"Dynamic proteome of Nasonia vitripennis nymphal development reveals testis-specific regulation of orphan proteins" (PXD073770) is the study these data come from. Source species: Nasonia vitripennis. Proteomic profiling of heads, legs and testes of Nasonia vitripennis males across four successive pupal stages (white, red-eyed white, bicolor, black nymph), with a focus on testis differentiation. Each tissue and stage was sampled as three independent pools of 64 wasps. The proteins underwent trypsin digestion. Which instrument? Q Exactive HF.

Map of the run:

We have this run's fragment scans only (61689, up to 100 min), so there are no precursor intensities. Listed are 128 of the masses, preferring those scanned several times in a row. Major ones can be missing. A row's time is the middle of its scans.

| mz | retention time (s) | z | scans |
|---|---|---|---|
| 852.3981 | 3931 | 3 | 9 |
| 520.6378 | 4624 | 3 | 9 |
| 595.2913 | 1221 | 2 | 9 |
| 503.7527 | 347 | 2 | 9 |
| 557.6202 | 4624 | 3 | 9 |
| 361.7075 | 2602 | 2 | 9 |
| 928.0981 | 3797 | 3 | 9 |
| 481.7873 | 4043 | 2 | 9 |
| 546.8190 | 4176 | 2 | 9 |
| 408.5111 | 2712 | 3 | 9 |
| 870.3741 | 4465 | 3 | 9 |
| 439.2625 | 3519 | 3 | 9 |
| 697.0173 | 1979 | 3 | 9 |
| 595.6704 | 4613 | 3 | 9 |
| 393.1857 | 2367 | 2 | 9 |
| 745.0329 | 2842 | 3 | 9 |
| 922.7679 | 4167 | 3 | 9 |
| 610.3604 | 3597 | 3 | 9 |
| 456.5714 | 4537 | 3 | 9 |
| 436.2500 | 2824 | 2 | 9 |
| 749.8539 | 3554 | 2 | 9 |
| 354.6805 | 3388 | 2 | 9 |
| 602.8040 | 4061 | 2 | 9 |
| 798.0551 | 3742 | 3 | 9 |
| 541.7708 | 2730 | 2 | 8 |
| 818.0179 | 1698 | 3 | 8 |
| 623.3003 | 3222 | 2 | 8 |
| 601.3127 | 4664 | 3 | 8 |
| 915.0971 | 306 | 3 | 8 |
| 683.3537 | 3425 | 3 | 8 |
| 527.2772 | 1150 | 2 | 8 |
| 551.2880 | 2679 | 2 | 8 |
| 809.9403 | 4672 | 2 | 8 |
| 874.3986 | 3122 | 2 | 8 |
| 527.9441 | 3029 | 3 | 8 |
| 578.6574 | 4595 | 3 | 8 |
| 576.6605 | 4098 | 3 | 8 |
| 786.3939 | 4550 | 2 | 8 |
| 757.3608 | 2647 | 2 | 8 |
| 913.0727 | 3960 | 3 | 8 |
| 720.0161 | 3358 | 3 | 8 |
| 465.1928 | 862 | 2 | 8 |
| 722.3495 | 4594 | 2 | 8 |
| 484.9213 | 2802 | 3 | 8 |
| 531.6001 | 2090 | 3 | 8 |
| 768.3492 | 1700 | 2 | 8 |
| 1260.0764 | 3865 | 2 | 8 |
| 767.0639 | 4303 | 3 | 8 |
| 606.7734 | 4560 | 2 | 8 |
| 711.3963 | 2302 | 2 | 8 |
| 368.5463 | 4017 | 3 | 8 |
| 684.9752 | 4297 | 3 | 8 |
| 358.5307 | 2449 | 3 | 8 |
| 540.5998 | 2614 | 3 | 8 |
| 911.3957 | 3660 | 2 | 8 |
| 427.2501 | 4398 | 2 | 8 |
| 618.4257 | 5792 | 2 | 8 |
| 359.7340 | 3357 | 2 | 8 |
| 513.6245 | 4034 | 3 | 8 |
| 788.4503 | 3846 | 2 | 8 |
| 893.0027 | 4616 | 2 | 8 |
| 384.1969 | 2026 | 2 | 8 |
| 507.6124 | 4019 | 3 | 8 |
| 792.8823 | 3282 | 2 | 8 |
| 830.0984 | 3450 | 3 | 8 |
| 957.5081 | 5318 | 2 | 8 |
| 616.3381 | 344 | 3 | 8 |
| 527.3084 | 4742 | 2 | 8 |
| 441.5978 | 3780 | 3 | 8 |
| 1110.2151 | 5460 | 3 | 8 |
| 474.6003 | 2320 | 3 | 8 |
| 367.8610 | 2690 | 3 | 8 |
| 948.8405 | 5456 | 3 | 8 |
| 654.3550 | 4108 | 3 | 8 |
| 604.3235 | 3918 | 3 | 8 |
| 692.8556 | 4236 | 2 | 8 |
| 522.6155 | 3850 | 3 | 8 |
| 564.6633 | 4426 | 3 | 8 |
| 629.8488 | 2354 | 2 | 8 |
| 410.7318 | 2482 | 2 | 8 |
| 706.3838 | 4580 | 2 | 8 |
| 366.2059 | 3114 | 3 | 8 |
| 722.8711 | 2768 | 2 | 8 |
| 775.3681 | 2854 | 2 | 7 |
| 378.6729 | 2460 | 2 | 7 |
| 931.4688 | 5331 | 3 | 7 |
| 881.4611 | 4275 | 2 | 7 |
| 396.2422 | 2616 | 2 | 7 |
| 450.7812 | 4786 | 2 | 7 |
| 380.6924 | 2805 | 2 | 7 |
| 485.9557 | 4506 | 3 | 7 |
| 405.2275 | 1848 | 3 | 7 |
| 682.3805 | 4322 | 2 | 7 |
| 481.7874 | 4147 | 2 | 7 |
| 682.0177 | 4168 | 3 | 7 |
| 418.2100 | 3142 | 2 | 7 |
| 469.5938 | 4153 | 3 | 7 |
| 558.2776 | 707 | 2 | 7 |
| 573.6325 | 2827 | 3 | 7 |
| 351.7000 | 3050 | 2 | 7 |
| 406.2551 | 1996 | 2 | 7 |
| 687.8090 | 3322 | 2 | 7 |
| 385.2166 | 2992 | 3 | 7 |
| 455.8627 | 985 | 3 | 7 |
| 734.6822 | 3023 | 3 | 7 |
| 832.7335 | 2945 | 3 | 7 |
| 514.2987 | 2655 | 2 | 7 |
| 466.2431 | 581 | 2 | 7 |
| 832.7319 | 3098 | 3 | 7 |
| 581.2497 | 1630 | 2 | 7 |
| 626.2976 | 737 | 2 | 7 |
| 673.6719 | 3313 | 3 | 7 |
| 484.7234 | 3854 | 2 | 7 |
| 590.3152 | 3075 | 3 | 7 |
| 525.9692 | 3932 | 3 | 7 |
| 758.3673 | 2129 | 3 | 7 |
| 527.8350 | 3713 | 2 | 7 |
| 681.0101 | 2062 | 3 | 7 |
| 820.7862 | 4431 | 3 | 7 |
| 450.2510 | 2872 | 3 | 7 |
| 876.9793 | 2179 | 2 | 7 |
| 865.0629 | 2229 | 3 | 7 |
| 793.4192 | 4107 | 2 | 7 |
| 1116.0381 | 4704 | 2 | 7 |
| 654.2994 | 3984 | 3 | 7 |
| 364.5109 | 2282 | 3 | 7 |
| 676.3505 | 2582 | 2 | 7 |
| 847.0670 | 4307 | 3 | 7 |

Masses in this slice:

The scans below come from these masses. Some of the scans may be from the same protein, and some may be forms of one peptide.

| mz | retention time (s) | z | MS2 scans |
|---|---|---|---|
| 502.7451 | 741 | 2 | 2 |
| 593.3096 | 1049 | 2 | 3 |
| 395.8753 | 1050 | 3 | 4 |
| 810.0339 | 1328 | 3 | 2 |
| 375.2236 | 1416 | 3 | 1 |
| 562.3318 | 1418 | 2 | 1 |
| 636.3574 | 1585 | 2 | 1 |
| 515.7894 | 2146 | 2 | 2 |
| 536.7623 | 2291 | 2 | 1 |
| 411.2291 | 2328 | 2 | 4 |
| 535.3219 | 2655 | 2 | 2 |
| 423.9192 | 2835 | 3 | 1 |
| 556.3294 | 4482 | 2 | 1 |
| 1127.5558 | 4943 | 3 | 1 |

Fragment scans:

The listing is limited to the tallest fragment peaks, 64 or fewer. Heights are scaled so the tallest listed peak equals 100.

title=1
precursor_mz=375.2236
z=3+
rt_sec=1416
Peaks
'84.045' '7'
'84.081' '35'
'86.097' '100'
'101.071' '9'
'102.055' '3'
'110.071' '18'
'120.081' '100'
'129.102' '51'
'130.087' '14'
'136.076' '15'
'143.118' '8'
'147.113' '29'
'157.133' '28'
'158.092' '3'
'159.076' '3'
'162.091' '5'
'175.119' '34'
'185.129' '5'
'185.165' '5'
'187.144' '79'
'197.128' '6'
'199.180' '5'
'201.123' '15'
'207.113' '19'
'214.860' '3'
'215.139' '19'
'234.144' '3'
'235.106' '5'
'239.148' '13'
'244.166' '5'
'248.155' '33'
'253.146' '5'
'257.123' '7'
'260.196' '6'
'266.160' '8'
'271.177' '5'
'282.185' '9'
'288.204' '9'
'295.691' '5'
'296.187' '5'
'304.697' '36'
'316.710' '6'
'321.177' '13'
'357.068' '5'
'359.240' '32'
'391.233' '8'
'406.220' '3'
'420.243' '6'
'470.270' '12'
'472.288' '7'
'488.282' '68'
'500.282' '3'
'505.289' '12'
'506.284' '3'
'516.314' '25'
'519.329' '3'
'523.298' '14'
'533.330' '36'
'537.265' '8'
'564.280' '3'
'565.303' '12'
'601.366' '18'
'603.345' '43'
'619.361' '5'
Likeliest peptide: HKASVIEALR (99%)
Marked peaks:
m/z 84.045: E-18 immonium
m/z 84.081: K-17 immonium
m/z 86.097: L/I immonium
m/z 102.055: E immonium
m/z 110.071: H immonium
m/z 158.092: y_1-17
m/z 175.119: y_1
m/z 253.146: b_5-18^2+
m/z 266.160: b_2
m/z 271.177: y_2-17
m/z 288.204: y_2
m/z 359.240: y_3
m/z 406.220: b_4-18
m/z 470.270: y_4-18
m/z 488.282: y_4
m/z 505.289: b_5-18
m/z 523.298: b_5
m/z 601.366: y_5
m/z 619.361: b_6-17

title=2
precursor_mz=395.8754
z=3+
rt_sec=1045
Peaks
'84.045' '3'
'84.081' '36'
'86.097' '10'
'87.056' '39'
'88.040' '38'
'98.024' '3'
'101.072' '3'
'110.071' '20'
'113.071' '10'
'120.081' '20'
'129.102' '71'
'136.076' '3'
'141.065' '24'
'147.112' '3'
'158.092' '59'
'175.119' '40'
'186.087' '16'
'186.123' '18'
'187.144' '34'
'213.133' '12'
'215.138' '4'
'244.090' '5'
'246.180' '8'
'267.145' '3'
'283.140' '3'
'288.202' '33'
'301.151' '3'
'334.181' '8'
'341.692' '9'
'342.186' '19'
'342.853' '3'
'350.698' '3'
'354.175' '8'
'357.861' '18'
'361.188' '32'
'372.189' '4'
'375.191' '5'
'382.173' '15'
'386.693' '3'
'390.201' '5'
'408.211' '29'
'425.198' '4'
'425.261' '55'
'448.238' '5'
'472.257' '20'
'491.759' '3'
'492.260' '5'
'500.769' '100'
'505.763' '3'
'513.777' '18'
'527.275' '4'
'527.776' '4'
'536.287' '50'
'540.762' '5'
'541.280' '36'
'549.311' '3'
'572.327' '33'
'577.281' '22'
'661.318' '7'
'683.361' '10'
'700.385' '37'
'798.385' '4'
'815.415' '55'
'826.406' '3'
Likeliest peptide: NAGKDQFHIR (99%)
Marked peaks:
m/z 84.045: Q-17 immonium
m/z 84.081: K-17 immonium
m/z 86.097: L/I immonium
m/z 87.056: a_1
m/z 88.040: D immonium
m/z 101.072: Q immonium
m/z 110.071: H immonium
m/z 120.081: F immonium
m/z 158.092: a_2
m/z 175.119: y_1
m/z 186.087: b_2
m/z 186.123: internal GK
m/z 213.133: y_3^2+
m/z 244.090: internal DQ
m/z 288.202: y_2
m/z 301.151: internal GKD
m/z 334.181: y_8^3+
m/z 342.186: y_5-17^2+
m/z 350.698: y_5^2+
m/z 354.175: b_4-17
m/z 357.861: y_9^3+
m/z 372.189: internal KDQ
m/z 390.201: precursor-17^3+
m/z 408.211: y_6^2+
m/z 425.261: y_3
m/z 472.257: y_7^2+
m/z 491.759: y_8-18^2+
m/z 492.260: y_8-17^2+
m/z 500.769: y_8^2+
m/z 527.275: y_9-18^2+
m/z 527.776: y_9-17^2+
m/z 536.287: y_9^2+
m/z 572.327: y_4
m/z 683.361: y_5-17
m/z 700.385: y_5
m/z 798.385: y_6-17
m/z 815.415: y_6

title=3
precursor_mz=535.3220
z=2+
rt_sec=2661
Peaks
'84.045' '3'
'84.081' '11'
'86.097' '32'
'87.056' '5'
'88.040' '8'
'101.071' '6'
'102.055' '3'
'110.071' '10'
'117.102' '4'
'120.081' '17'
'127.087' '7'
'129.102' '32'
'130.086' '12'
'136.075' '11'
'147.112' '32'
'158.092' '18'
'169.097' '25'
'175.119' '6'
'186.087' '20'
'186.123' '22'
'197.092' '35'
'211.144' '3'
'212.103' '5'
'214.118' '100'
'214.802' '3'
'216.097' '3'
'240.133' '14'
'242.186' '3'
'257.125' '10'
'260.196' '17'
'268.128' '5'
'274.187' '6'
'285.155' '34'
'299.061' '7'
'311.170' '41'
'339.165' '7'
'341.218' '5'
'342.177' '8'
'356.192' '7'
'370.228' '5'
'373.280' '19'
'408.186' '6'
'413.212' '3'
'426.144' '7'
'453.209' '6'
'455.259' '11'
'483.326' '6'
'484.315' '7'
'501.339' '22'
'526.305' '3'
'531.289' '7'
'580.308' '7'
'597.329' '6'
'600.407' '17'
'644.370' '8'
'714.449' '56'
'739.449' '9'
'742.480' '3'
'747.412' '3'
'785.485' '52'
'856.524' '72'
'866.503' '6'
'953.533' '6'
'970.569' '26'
Likeliest peptide: VNAANVQLLK (99%)
Marked peaks:
m/z 84.045: Q-17 immonium
m/z 84.081: K-17 immonium
m/z 86.097: L/I immonium
m/z 87.056: N immonium
m/z 101.071: Q immonium
m/z 129.102: y_1-18
m/z 130.086: y_1-17
m/z 147.112: y_1
m/z 158.092: internal NA-28
m/z 186.087: internal NA
m/z 186.123: a_2
m/z 197.092: b_2-17
m/z 214.118: b_2
m/z 242.186: y_2-18
m/z 257.125: internal NAA
m/z 260.196: y_2
m/z 268.128: b_3-17
m/z 285.155: b_3
m/z 339.165: b_4-17
m/z 341.218: internal VQL
m/z 342.177: internal NVQ
m/z 356.192: b_4
m/z 373.280: y_3
m/z 413.212: internal ANVQ
m/z 453.209: b_5-17
m/z 455.259: internal NVQL
m/z 483.326: y_4-18
m/z 484.315: y_4-17
m/z 501.339: y_4
m/z 600.407: y_5
m/z 714.449: y_6
m/z 785.485: y_7
m/z 856.524: y_8
m/z 953.533: y_9-17
m/z 970.569: y_9

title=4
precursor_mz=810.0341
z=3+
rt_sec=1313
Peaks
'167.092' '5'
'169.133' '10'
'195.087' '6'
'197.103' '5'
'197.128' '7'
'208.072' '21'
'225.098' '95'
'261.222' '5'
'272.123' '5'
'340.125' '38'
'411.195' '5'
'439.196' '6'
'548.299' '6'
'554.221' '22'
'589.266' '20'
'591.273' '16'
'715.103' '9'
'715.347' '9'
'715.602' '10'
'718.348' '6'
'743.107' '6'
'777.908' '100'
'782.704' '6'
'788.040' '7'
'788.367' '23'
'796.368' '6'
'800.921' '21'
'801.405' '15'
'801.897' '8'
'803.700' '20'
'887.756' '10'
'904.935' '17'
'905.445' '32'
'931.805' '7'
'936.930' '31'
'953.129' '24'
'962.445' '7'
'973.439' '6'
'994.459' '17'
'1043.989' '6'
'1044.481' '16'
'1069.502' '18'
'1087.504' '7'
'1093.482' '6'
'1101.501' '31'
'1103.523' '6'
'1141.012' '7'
Likeliest peptide: no peptide assigned

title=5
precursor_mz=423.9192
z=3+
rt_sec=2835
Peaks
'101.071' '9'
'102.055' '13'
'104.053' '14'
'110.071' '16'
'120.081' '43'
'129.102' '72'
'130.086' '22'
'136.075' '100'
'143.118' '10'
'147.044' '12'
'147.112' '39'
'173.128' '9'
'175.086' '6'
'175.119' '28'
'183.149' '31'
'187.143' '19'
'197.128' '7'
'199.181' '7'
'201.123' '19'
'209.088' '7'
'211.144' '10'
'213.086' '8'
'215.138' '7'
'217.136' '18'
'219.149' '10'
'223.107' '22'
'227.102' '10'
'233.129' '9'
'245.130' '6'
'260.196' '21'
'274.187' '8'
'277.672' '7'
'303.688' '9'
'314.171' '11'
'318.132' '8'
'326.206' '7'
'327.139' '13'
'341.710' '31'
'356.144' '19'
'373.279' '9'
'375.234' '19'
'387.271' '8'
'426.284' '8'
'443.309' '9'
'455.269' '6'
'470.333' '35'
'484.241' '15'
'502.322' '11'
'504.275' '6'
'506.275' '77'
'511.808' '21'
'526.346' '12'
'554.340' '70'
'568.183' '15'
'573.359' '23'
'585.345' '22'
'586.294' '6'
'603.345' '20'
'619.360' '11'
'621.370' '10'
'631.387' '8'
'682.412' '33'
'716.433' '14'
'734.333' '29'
Likeliest peptide: VRIGQPIMSIR (99%)
Marked peaks:
m/z 101.071: Q immonium
m/z 104.053: M immonium
m/z 120.081: b_2-17^2+
m/z 175.119: y_1
m/z 245.130: y_4-17^2+
m/z 277.672: b_5^2+
m/z 375.234: y_3
m/z 426.284: b_4
m/z 455.269: internal RIGQ
m/z 506.275: y_4
m/z 526.346: a_5
m/z 554.340: b_5
m/z 619.360: y_5

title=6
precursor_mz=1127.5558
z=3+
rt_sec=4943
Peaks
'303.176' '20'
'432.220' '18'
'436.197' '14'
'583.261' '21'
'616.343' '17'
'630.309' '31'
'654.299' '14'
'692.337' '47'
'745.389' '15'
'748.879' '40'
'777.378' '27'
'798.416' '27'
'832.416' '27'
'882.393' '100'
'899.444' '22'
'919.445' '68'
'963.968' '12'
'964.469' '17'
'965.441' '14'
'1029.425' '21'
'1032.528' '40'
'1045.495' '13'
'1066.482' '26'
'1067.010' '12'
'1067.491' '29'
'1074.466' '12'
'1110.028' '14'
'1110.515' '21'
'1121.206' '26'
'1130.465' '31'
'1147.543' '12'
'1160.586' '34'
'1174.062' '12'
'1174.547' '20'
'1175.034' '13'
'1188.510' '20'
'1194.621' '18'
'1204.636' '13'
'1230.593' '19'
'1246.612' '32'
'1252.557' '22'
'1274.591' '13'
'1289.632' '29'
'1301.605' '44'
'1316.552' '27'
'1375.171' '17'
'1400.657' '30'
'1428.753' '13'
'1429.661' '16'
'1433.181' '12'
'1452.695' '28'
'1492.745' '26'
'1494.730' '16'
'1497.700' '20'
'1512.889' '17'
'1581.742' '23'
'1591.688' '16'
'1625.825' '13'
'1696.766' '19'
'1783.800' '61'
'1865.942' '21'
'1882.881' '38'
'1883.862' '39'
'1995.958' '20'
Likeliest peptide: KASVEDFPLC(cam)VHLVSDEYEQLSSEALEAGR as its M+2 isotope (90%)
Marked peaks:
m/z 303.176: y_3
m/z 432.220: y_4
m/z 616.343: y_6
m/z 630.309: b_6
m/z 692.337: b_12^2+
m/z 745.389: y_7
m/z 748.879: b_13^2+
m/z 777.378: b_7
m/z 798.416: b_14^2+
m/z 832.416: y_8
m/z 899.444: b_16^2+
m/z 919.445: y_9
m/z 963.968: b_17^2+
m/z 964.469: b_17^2+ isotope
m/z 1032.528: y_10
m/z 1045.495: b_18^2+
m/z 1067.010: y_19^2+
m/z 1110.028: b_19^2+
m/z 1121.206: precursor-17^3+
m/z 1147.543: b_10
m/z 1160.586: y_11
m/z 1174.062: b_20^2+
m/z 1230.593: b_21^2+
m/z 1246.612: b_11
m/z 1289.632: y_12
m/z 1375.171: y_24^2+
m/z 1452.695: y_13
m/z 1581.742: y_14
m/z 1696.766: y_15
m/z 1783.800: y_16
m/z 1882.881: y_17
m/z 1995.958: y_18

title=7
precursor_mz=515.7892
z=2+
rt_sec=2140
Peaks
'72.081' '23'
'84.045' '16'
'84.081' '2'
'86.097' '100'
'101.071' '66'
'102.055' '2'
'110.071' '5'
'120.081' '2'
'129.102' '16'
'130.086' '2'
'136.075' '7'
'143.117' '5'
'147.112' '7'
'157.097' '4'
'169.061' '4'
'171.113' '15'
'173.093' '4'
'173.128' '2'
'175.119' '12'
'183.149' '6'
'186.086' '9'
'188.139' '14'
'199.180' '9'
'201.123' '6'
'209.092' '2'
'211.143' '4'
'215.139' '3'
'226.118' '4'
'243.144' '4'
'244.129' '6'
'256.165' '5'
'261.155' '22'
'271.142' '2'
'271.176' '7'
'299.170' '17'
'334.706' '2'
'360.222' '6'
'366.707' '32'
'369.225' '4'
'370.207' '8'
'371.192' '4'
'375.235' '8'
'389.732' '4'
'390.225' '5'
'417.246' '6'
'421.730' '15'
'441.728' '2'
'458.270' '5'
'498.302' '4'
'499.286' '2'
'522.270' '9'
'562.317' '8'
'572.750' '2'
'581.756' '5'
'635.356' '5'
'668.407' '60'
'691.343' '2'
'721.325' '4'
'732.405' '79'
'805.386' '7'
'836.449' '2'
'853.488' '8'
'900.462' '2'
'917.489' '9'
Likeliest peptide: IGQPIM(ox)SIR (99%)
Marked peaks:
m/z 84.045: Q-17 immonium
m/z 86.097: L/I immonium
m/z 101.071: Q immonium
m/z 143.117: a_2
m/z 171.113: b_2
m/z 173.128: internal SI-28
m/z 175.119: y_1
m/z 183.149: internal PI-28
m/z 186.086: internal GQ
m/z 201.123: internal SI
m/z 211.143: internal PI
m/z 226.118: internal QP
m/z 271.176: a_3
m/z 299.170: b_3
m/z 334.706: y_6-64^2+
m/z 366.707: y_6^2+
m/z 375.235: y_3
m/z 421.730: y_7-18^2+
m/z 458.270: y_4-64
m/z 522.270: y_4
m/z 635.356: y_5
m/z 668.407: y_6-64
m/z 732.405: y_6
m/z 853.488: y_8-64
m/z 900.462: y_8-17
m/z 917.489: y_8

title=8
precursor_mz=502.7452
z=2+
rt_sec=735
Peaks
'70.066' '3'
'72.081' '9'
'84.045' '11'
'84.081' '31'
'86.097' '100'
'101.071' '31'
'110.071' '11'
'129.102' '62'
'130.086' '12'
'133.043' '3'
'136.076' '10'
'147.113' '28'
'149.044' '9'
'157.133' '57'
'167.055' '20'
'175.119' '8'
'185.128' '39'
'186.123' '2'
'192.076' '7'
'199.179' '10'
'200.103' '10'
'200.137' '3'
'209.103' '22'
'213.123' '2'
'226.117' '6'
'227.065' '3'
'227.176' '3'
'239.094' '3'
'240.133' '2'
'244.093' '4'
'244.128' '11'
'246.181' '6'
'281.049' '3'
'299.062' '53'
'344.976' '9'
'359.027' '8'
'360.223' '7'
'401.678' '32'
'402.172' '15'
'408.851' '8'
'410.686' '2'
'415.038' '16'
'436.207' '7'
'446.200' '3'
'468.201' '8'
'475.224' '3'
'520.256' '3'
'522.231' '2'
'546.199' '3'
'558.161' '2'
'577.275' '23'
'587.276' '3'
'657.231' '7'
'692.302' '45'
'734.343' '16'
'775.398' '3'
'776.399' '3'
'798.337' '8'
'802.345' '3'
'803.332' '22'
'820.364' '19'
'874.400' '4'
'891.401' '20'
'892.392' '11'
Likeliest peptide: LAQDGC(cam)NVK (99%)
Marked peaks:
m/z 72.081: V immonium
m/z 84.045: Q-17 immonium
m/z 84.081: K-17 immonium
m/z 86.097: L/I immonium
m/z 101.071: Q immonium
m/z 129.102: y_1-18
m/z 130.086: y_1-17
m/z 133.043: C(cam) immonium
m/z 147.113: y_1
m/z 157.133: a_2
m/z 185.128: b_2
m/z 200.103: internal AQ
m/z 244.093: internal QD
m/z 246.181: y_2
m/z 360.223: y_3
m/z 401.678: y_7-18^2+
m/z 402.172: y_7-17^2+
m/z 410.686: y_7^2+
m/z 446.200: y_8^2+
m/z 468.201: b_5-17
m/z 520.256: y_4
m/z 577.275: y_5
m/z 692.302: y_6
m/z 802.345: y_7-18
m/z 803.332: y_7-17
m/z 820.364: y_7
m/z 891.401: y_8

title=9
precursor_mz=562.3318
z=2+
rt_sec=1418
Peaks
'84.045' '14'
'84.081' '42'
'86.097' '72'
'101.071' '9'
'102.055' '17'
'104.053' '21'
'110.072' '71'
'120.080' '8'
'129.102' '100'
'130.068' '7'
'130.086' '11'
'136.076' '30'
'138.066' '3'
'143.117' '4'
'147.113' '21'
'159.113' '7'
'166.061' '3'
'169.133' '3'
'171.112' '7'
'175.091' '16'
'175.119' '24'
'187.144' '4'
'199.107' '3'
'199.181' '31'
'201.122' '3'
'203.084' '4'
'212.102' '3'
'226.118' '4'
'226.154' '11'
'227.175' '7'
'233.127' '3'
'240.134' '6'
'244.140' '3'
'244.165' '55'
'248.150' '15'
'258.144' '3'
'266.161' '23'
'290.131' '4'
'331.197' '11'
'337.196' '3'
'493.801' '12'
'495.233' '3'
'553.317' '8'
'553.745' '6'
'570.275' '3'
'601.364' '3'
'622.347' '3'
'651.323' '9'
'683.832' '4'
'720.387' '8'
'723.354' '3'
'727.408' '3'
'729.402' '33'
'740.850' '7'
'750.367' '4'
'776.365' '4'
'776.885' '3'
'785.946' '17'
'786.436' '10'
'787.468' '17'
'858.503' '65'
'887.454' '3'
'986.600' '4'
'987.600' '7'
The same neutral mass as scan 1, in a different charge state and at about the same time. The peaks in common include that scan's b_2, y_1 and y_5.
Likeliest peptide: HKASVIEALR (99%)
Marked peaks:
m/z 84.045: E-18 immonium
m/z 84.081: K-17 immonium
m/z 86.097: L/I immonium
m/z 102.055: E immonium
m/z 110.072: H immonium
m/z 175.119: y_1
m/z 240.134: internal ASV-18
m/z 248.150: b_2-18
m/z 258.144: internal ASV
m/z 266.161: b_2
m/z 337.196: b_3
m/z 493.801: y_9^2+
m/z 553.317: precursor-18^2+
m/z 601.364: y_5
m/z 787.468: y_7
m/z 858.503: y_8
m/z 986.600: y_9

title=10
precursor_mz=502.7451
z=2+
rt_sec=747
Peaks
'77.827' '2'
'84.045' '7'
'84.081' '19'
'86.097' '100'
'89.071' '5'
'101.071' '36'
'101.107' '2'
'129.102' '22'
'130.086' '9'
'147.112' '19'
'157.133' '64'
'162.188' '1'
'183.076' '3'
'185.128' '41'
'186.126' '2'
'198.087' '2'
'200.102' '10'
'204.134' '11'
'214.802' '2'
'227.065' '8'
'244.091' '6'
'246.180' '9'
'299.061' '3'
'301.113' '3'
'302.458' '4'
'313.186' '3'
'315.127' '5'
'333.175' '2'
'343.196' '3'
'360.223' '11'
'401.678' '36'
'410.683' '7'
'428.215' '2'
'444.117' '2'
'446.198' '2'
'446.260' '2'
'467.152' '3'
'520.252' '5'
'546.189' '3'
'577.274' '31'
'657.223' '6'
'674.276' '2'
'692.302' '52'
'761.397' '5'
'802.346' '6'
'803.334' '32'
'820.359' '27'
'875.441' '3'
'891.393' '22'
The same precursor as scan 8 and at about the same time. Recurring here: scan 8's y_3, y_4, y_5, y_6, y_7, y_7^2+, y_8 and y_8^2+.
Likeliest peptide: LAQDGC(cam)NVK (99%)
Marked peaks:
m/z 84.045: Q-17 immonium
m/z 84.081: K-17 immonium
m/z 86.097: L/I immonium
m/z 101.071: Q immonium
m/z 101.107: K immonium
m/z 129.102: y_1-18
m/z 130.086: y_1-17
m/z 147.112: y_1
m/z 157.133: a_2
m/z 185.128: b_2
m/z 200.102: internal AQ
m/z 244.091: internal QD
m/z 246.180: y_2
m/z 301.113: internal QDG
m/z 313.186: b_3
m/z 315.127: internal AQD
m/z 343.196: y_3-17
m/z 360.223: y_3
m/z 401.678: y_7-18^2+
m/z 410.683: y_7^2+
m/z 428.215: b_4
m/z 446.198: y_8^2+
m/z 520.252: y_4
m/z 577.274: y_5
m/z 692.302: y_6
m/z 802.346: y_7-18
m/z 803.334: y_7-17
m/z 820.359: y_7
m/z 891.393: y_8

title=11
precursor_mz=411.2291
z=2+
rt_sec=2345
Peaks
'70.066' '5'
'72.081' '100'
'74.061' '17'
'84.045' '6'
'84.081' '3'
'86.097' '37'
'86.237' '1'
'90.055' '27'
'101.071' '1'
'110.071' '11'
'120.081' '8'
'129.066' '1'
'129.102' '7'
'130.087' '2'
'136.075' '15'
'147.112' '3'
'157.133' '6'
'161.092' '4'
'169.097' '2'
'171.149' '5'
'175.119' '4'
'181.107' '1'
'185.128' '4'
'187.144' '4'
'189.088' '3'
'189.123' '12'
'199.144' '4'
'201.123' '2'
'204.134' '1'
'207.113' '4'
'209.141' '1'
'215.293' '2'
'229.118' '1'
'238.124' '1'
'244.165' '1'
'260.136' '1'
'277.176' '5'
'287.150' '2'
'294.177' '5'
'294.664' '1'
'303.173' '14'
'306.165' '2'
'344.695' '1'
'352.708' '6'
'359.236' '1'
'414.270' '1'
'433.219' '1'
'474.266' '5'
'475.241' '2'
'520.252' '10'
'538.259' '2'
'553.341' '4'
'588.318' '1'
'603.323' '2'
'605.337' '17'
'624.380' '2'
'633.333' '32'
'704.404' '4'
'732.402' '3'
Likeliest peptide: FRESLVA (95%)
Marked peaks:
m/z 72.081: V immonium
m/z 84.045: E-18 immonium
m/z 86.097: L/I immonium
m/z 90.055: y_1
m/z 120.081: F immonium
m/z 189.123: y_2
m/z 201.123: internal SL
m/z 287.150: b_2-17
m/z 433.219: b_3
m/z 520.252: b_4
m/z 605.337: a_5
m/z 633.333: b_5
m/z 704.404: a_6
m/z 732.402: b_6

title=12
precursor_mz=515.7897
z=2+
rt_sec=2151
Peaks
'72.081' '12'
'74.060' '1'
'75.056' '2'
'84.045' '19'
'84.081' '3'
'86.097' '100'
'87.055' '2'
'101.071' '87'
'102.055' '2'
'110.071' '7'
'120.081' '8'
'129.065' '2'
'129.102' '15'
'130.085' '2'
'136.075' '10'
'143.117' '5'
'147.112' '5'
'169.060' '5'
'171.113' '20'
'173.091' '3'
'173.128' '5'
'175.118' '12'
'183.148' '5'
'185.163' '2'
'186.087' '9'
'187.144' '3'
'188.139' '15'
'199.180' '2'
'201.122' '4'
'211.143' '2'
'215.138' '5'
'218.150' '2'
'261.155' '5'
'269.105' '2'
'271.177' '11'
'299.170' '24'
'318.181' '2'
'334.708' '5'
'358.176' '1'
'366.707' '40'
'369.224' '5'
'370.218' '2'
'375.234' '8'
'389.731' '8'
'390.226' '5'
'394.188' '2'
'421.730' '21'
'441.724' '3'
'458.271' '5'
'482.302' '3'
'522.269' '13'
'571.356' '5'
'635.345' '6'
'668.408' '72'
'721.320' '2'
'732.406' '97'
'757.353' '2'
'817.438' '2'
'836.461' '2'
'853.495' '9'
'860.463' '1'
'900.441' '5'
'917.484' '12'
Same precursor as scan 7 and at about the same time. The peaks in common include that scan's b_2, b_3, y_1, y_3, y_4, y_6, y_6^2+ and y_8.
Likeliest peptide: IGQPIM(ox)SIR (99%)
Marked peaks:
m/z 84.045: Q-17 immonium
m/z 86.097: L/I immonium
m/z 101.071: Q immonium
m/z 143.117: a_2
m/z 171.113: b_2
m/z 173.128: internal SI-28
m/z 175.118: y_1
m/z 183.148: internal PI-28
m/z 186.087: internal GQ
m/z 201.122: internal SI
m/z 211.143: internal PI
m/z 271.177: a_3
m/z 299.170: b_3
m/z 318.181: y_5^2+
m/z 334.708: y_6-64^2+
m/z 358.176: internal PIM(ox)
m/z 366.707: y_6^2+
m/z 375.234: y_3
m/z 421.730: y_7-18^2+
m/z 458.271: y_4-64
m/z 522.269: y_4
m/z 571.356: y_5-64
m/z 668.408: y_6-64
m/z 732.406: y_6
m/z 860.463: y_7
m/z 917.484: y_8

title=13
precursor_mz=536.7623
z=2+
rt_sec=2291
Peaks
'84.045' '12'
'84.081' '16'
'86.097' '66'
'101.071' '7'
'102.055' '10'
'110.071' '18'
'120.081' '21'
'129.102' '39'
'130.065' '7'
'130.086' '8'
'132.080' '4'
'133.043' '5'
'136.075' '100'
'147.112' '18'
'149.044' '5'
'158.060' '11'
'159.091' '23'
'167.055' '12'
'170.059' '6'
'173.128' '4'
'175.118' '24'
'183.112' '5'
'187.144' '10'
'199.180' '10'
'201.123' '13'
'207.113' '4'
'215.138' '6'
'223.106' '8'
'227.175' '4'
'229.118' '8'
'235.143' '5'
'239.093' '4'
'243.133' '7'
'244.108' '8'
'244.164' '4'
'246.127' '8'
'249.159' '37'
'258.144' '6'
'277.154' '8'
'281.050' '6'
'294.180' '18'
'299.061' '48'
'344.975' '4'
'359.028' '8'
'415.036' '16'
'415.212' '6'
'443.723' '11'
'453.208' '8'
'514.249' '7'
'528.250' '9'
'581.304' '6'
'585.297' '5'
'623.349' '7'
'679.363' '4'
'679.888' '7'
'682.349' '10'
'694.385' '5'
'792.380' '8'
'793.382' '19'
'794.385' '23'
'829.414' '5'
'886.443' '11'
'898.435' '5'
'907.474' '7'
Likeliest peptide: WGFTKYDR (99%)
Marked peaks:
m/z 84.081: K-17 immonium
m/z 120.081: F immonium
m/z 136.075: Y immonium
m/z 159.091: W immonium
m/z 175.118: y_1
m/z 244.108: b_2
m/z 415.212: y_6^2+
m/z 443.723: y_7^2+
m/z 453.208: y_3
m/z 528.250: precursor-17^2+
m/z 581.304: y_4
m/z 682.349: y_5
m/z 829.414: y_6
m/z 886.443: y_7

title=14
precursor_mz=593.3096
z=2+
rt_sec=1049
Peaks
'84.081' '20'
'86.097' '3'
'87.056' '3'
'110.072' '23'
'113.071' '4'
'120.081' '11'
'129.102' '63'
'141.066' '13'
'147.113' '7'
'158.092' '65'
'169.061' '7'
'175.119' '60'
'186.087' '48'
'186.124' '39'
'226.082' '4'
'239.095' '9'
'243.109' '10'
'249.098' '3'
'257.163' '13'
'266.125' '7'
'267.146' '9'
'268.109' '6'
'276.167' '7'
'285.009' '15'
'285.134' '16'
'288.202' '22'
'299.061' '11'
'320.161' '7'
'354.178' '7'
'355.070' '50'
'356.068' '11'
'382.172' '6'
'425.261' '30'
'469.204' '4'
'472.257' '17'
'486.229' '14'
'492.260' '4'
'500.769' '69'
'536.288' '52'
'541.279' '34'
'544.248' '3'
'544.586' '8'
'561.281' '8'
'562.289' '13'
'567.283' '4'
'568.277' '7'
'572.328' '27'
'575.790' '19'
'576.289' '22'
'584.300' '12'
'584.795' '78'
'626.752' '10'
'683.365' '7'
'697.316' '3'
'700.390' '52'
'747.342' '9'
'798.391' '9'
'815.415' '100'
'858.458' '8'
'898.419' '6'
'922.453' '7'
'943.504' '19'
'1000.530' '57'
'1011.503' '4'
Same neutral mass as scan 2, at another charge and at about the same time. The peaks in common include scan 2's y_2, y_3, y_4, y_5, y_6, y_7^2+, y_8^2+ and y_9^2+.
Likeliest peptide: NAGKDQFHIR (99%)
Marked peaks:
m/z 84.081: K-17 immonium
m/z 86.097: L/I immonium
m/z 87.056: a_1
m/z 110.072: H immonium
m/z 120.081: F immonium
m/z 158.092: a_2
m/z 169.061: b_2-17
m/z 175.119: y_1
m/z 186.087: b_2
m/z 186.124: internal GK
m/z 226.082: b_3-17
m/z 243.109: b_3
m/z 285.134: internal FH
m/z 288.202: y_2
m/z 354.178: b_4-17
m/z 425.261: y_3
m/z 469.204: b_5-17
m/z 472.257: y_7^2+
m/z 486.229: b_5
m/z 492.260: y_8-17^2+
m/z 500.769: y_8^2+
m/z 536.288: y_9^2+
m/z 572.328: y_4
m/z 584.300: precursor-18^2+
m/z 584.795: precursor-17^2+
m/z 683.365: y_5-17
m/z 700.390: y_5
m/z 798.391: y_6-17
m/z 815.415: y_6
m/z 898.419: b_8
m/z 943.504: y_7
m/z 1000.530: y_8
m/z 1011.503: b_9

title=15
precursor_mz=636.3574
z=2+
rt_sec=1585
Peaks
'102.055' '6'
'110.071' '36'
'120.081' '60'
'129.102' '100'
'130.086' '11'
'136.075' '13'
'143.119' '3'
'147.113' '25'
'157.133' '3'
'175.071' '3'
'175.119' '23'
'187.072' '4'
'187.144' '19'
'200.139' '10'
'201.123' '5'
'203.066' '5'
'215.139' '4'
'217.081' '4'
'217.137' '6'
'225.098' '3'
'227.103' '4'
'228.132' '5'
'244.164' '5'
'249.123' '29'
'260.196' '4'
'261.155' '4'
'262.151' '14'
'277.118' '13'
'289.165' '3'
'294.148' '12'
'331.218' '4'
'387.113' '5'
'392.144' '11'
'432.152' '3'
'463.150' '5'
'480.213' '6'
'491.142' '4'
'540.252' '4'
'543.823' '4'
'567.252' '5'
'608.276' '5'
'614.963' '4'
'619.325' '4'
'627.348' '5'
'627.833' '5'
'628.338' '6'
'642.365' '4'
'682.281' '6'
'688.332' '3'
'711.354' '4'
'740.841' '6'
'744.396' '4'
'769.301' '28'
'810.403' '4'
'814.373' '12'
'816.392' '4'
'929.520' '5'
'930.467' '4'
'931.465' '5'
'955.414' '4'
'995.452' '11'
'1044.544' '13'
Likeliest peptide: KVDQALNTLNR (70%)
Marked peaks:
m/z 175.119: y_1
m/z 289.165: y_2
m/z 627.348: precursor-18^2+
m/z 627.833: precursor-17^2+
m/z 628.338: precursor-17^2+ isotope
m/z 929.520: y_8
m/z 1044.544: y_9

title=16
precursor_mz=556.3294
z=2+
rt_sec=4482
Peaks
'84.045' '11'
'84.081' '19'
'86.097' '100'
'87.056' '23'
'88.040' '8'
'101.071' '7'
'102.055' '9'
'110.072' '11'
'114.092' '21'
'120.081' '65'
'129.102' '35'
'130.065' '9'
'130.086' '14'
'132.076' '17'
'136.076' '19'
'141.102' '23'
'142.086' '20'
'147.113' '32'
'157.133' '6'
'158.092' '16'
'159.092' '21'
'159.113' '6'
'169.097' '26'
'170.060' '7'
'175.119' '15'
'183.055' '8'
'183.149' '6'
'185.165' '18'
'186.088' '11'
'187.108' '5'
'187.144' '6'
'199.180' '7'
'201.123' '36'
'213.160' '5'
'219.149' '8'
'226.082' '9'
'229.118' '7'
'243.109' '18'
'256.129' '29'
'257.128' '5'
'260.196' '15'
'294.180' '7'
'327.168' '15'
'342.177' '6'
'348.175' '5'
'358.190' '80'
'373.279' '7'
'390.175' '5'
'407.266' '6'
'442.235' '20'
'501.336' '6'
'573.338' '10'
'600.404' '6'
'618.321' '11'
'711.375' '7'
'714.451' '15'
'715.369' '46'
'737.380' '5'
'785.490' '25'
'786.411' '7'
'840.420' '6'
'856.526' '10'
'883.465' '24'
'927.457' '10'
Relative to scan 3, the neutral mass is about 42.01 Da heavier. Recurring here: that scan's y_1, y_2, y_3, y_4, y_5, y_6, y_7 and y_8. Shifted by that mass: scan 3's b_2 to 256.129, b_3 to 327.168.
Likeliest peptide: (ac)-VNAANVQLLK (99%)
Marked peaks:
m/z 84.045: Q-17 immonium
m/z 84.081: K-17 immonium
m/z 86.097: L/I immonium
m/z 87.056: N immonium
m/z 101.071: Q immonium
m/z 114.092: a_1
m/z 129.102: y_1-18
m/z 130.086: y_1-17
m/z 142.086: b_1
m/z 147.113: y_1
m/z 256.129: b_2
m/z 260.196: y_2
m/z 327.168: b_3
m/z 342.177: internal NVQ
m/z 373.279: y_3
m/z 501.336: y_4
m/z 600.404: y_5
m/z 714.451: y_6
m/z 785.490: y_7
m/z 856.526: y_8

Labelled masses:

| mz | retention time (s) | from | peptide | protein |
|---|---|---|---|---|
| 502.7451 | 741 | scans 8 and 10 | LAQDGC(cam)NVK | Large ribosomal subunit protein uL16 (A0A7M7GGK3) |
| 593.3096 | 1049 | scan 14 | NAGKDQFHIR | Large ribosomal subunit protein uL16 (A0A7M7GGK3) |
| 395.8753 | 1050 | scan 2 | NAGKDQFHIR | Large ribosomal subunit protein uL16 (A0A7M7GGK3) |
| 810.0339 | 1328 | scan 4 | no label | - |
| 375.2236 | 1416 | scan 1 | HKASVIEALR | Large ribosomal subunit protein uL16 (A0A7M7GGK3) |
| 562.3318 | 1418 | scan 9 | HKASVIEALR | Large ribosomal subunit protein uL16 (A0A7M7GGK3) |
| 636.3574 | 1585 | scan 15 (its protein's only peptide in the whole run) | KVDQALNTLNR (uncertain) | Cell division cycle protein 27 homolog (A0A7M7LML0), if the peptide is right (rests on one peptide) |
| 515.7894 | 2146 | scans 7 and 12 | IGQPIM(ox)SIR | Large ribosomal subunit protein uL16 (A0A7M7GGK3) |
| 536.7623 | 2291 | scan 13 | WGFTKYDR | Large ribosomal subunit protein uL16 (A0A7M7GGK3) |
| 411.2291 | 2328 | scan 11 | FRESLVA | Large ribosomal subunit protein uL16 (A0A7M7GGK3) |
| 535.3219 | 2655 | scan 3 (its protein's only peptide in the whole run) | VNAANVQLLK | transketolase (A0A7M7GLR0) (rests on one peptide) |
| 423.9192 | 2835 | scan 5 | VRIGQPIMSIR | Large ribosomal subunit protein uL16 (A0A7M7GGK3) |
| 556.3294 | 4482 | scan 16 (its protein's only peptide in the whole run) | (ac)-VNAANVQLLK | transketolase (A0A7M7GLR0) (rests on one peptide) |
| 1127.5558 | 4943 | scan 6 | KASVEDFPLC(cam)VHLVSDEYEQLSSEALEAGR as its M+2 isotope | Large ribosomal subunit protein uL16 (A0A7M7GGK3) |

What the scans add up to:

- Scans 1, 2, 5, 6, 7, 8, 9, 10, 11, 12, 13 and 14: 8 peptides of Large ribosomal subunit protein uL16 (100120189, A0A7M7GGK3). These scans cover residues 40-69, 79-88, 129-139, 144-153, 171-178, 190-198 and 212-218 of its 218 residues.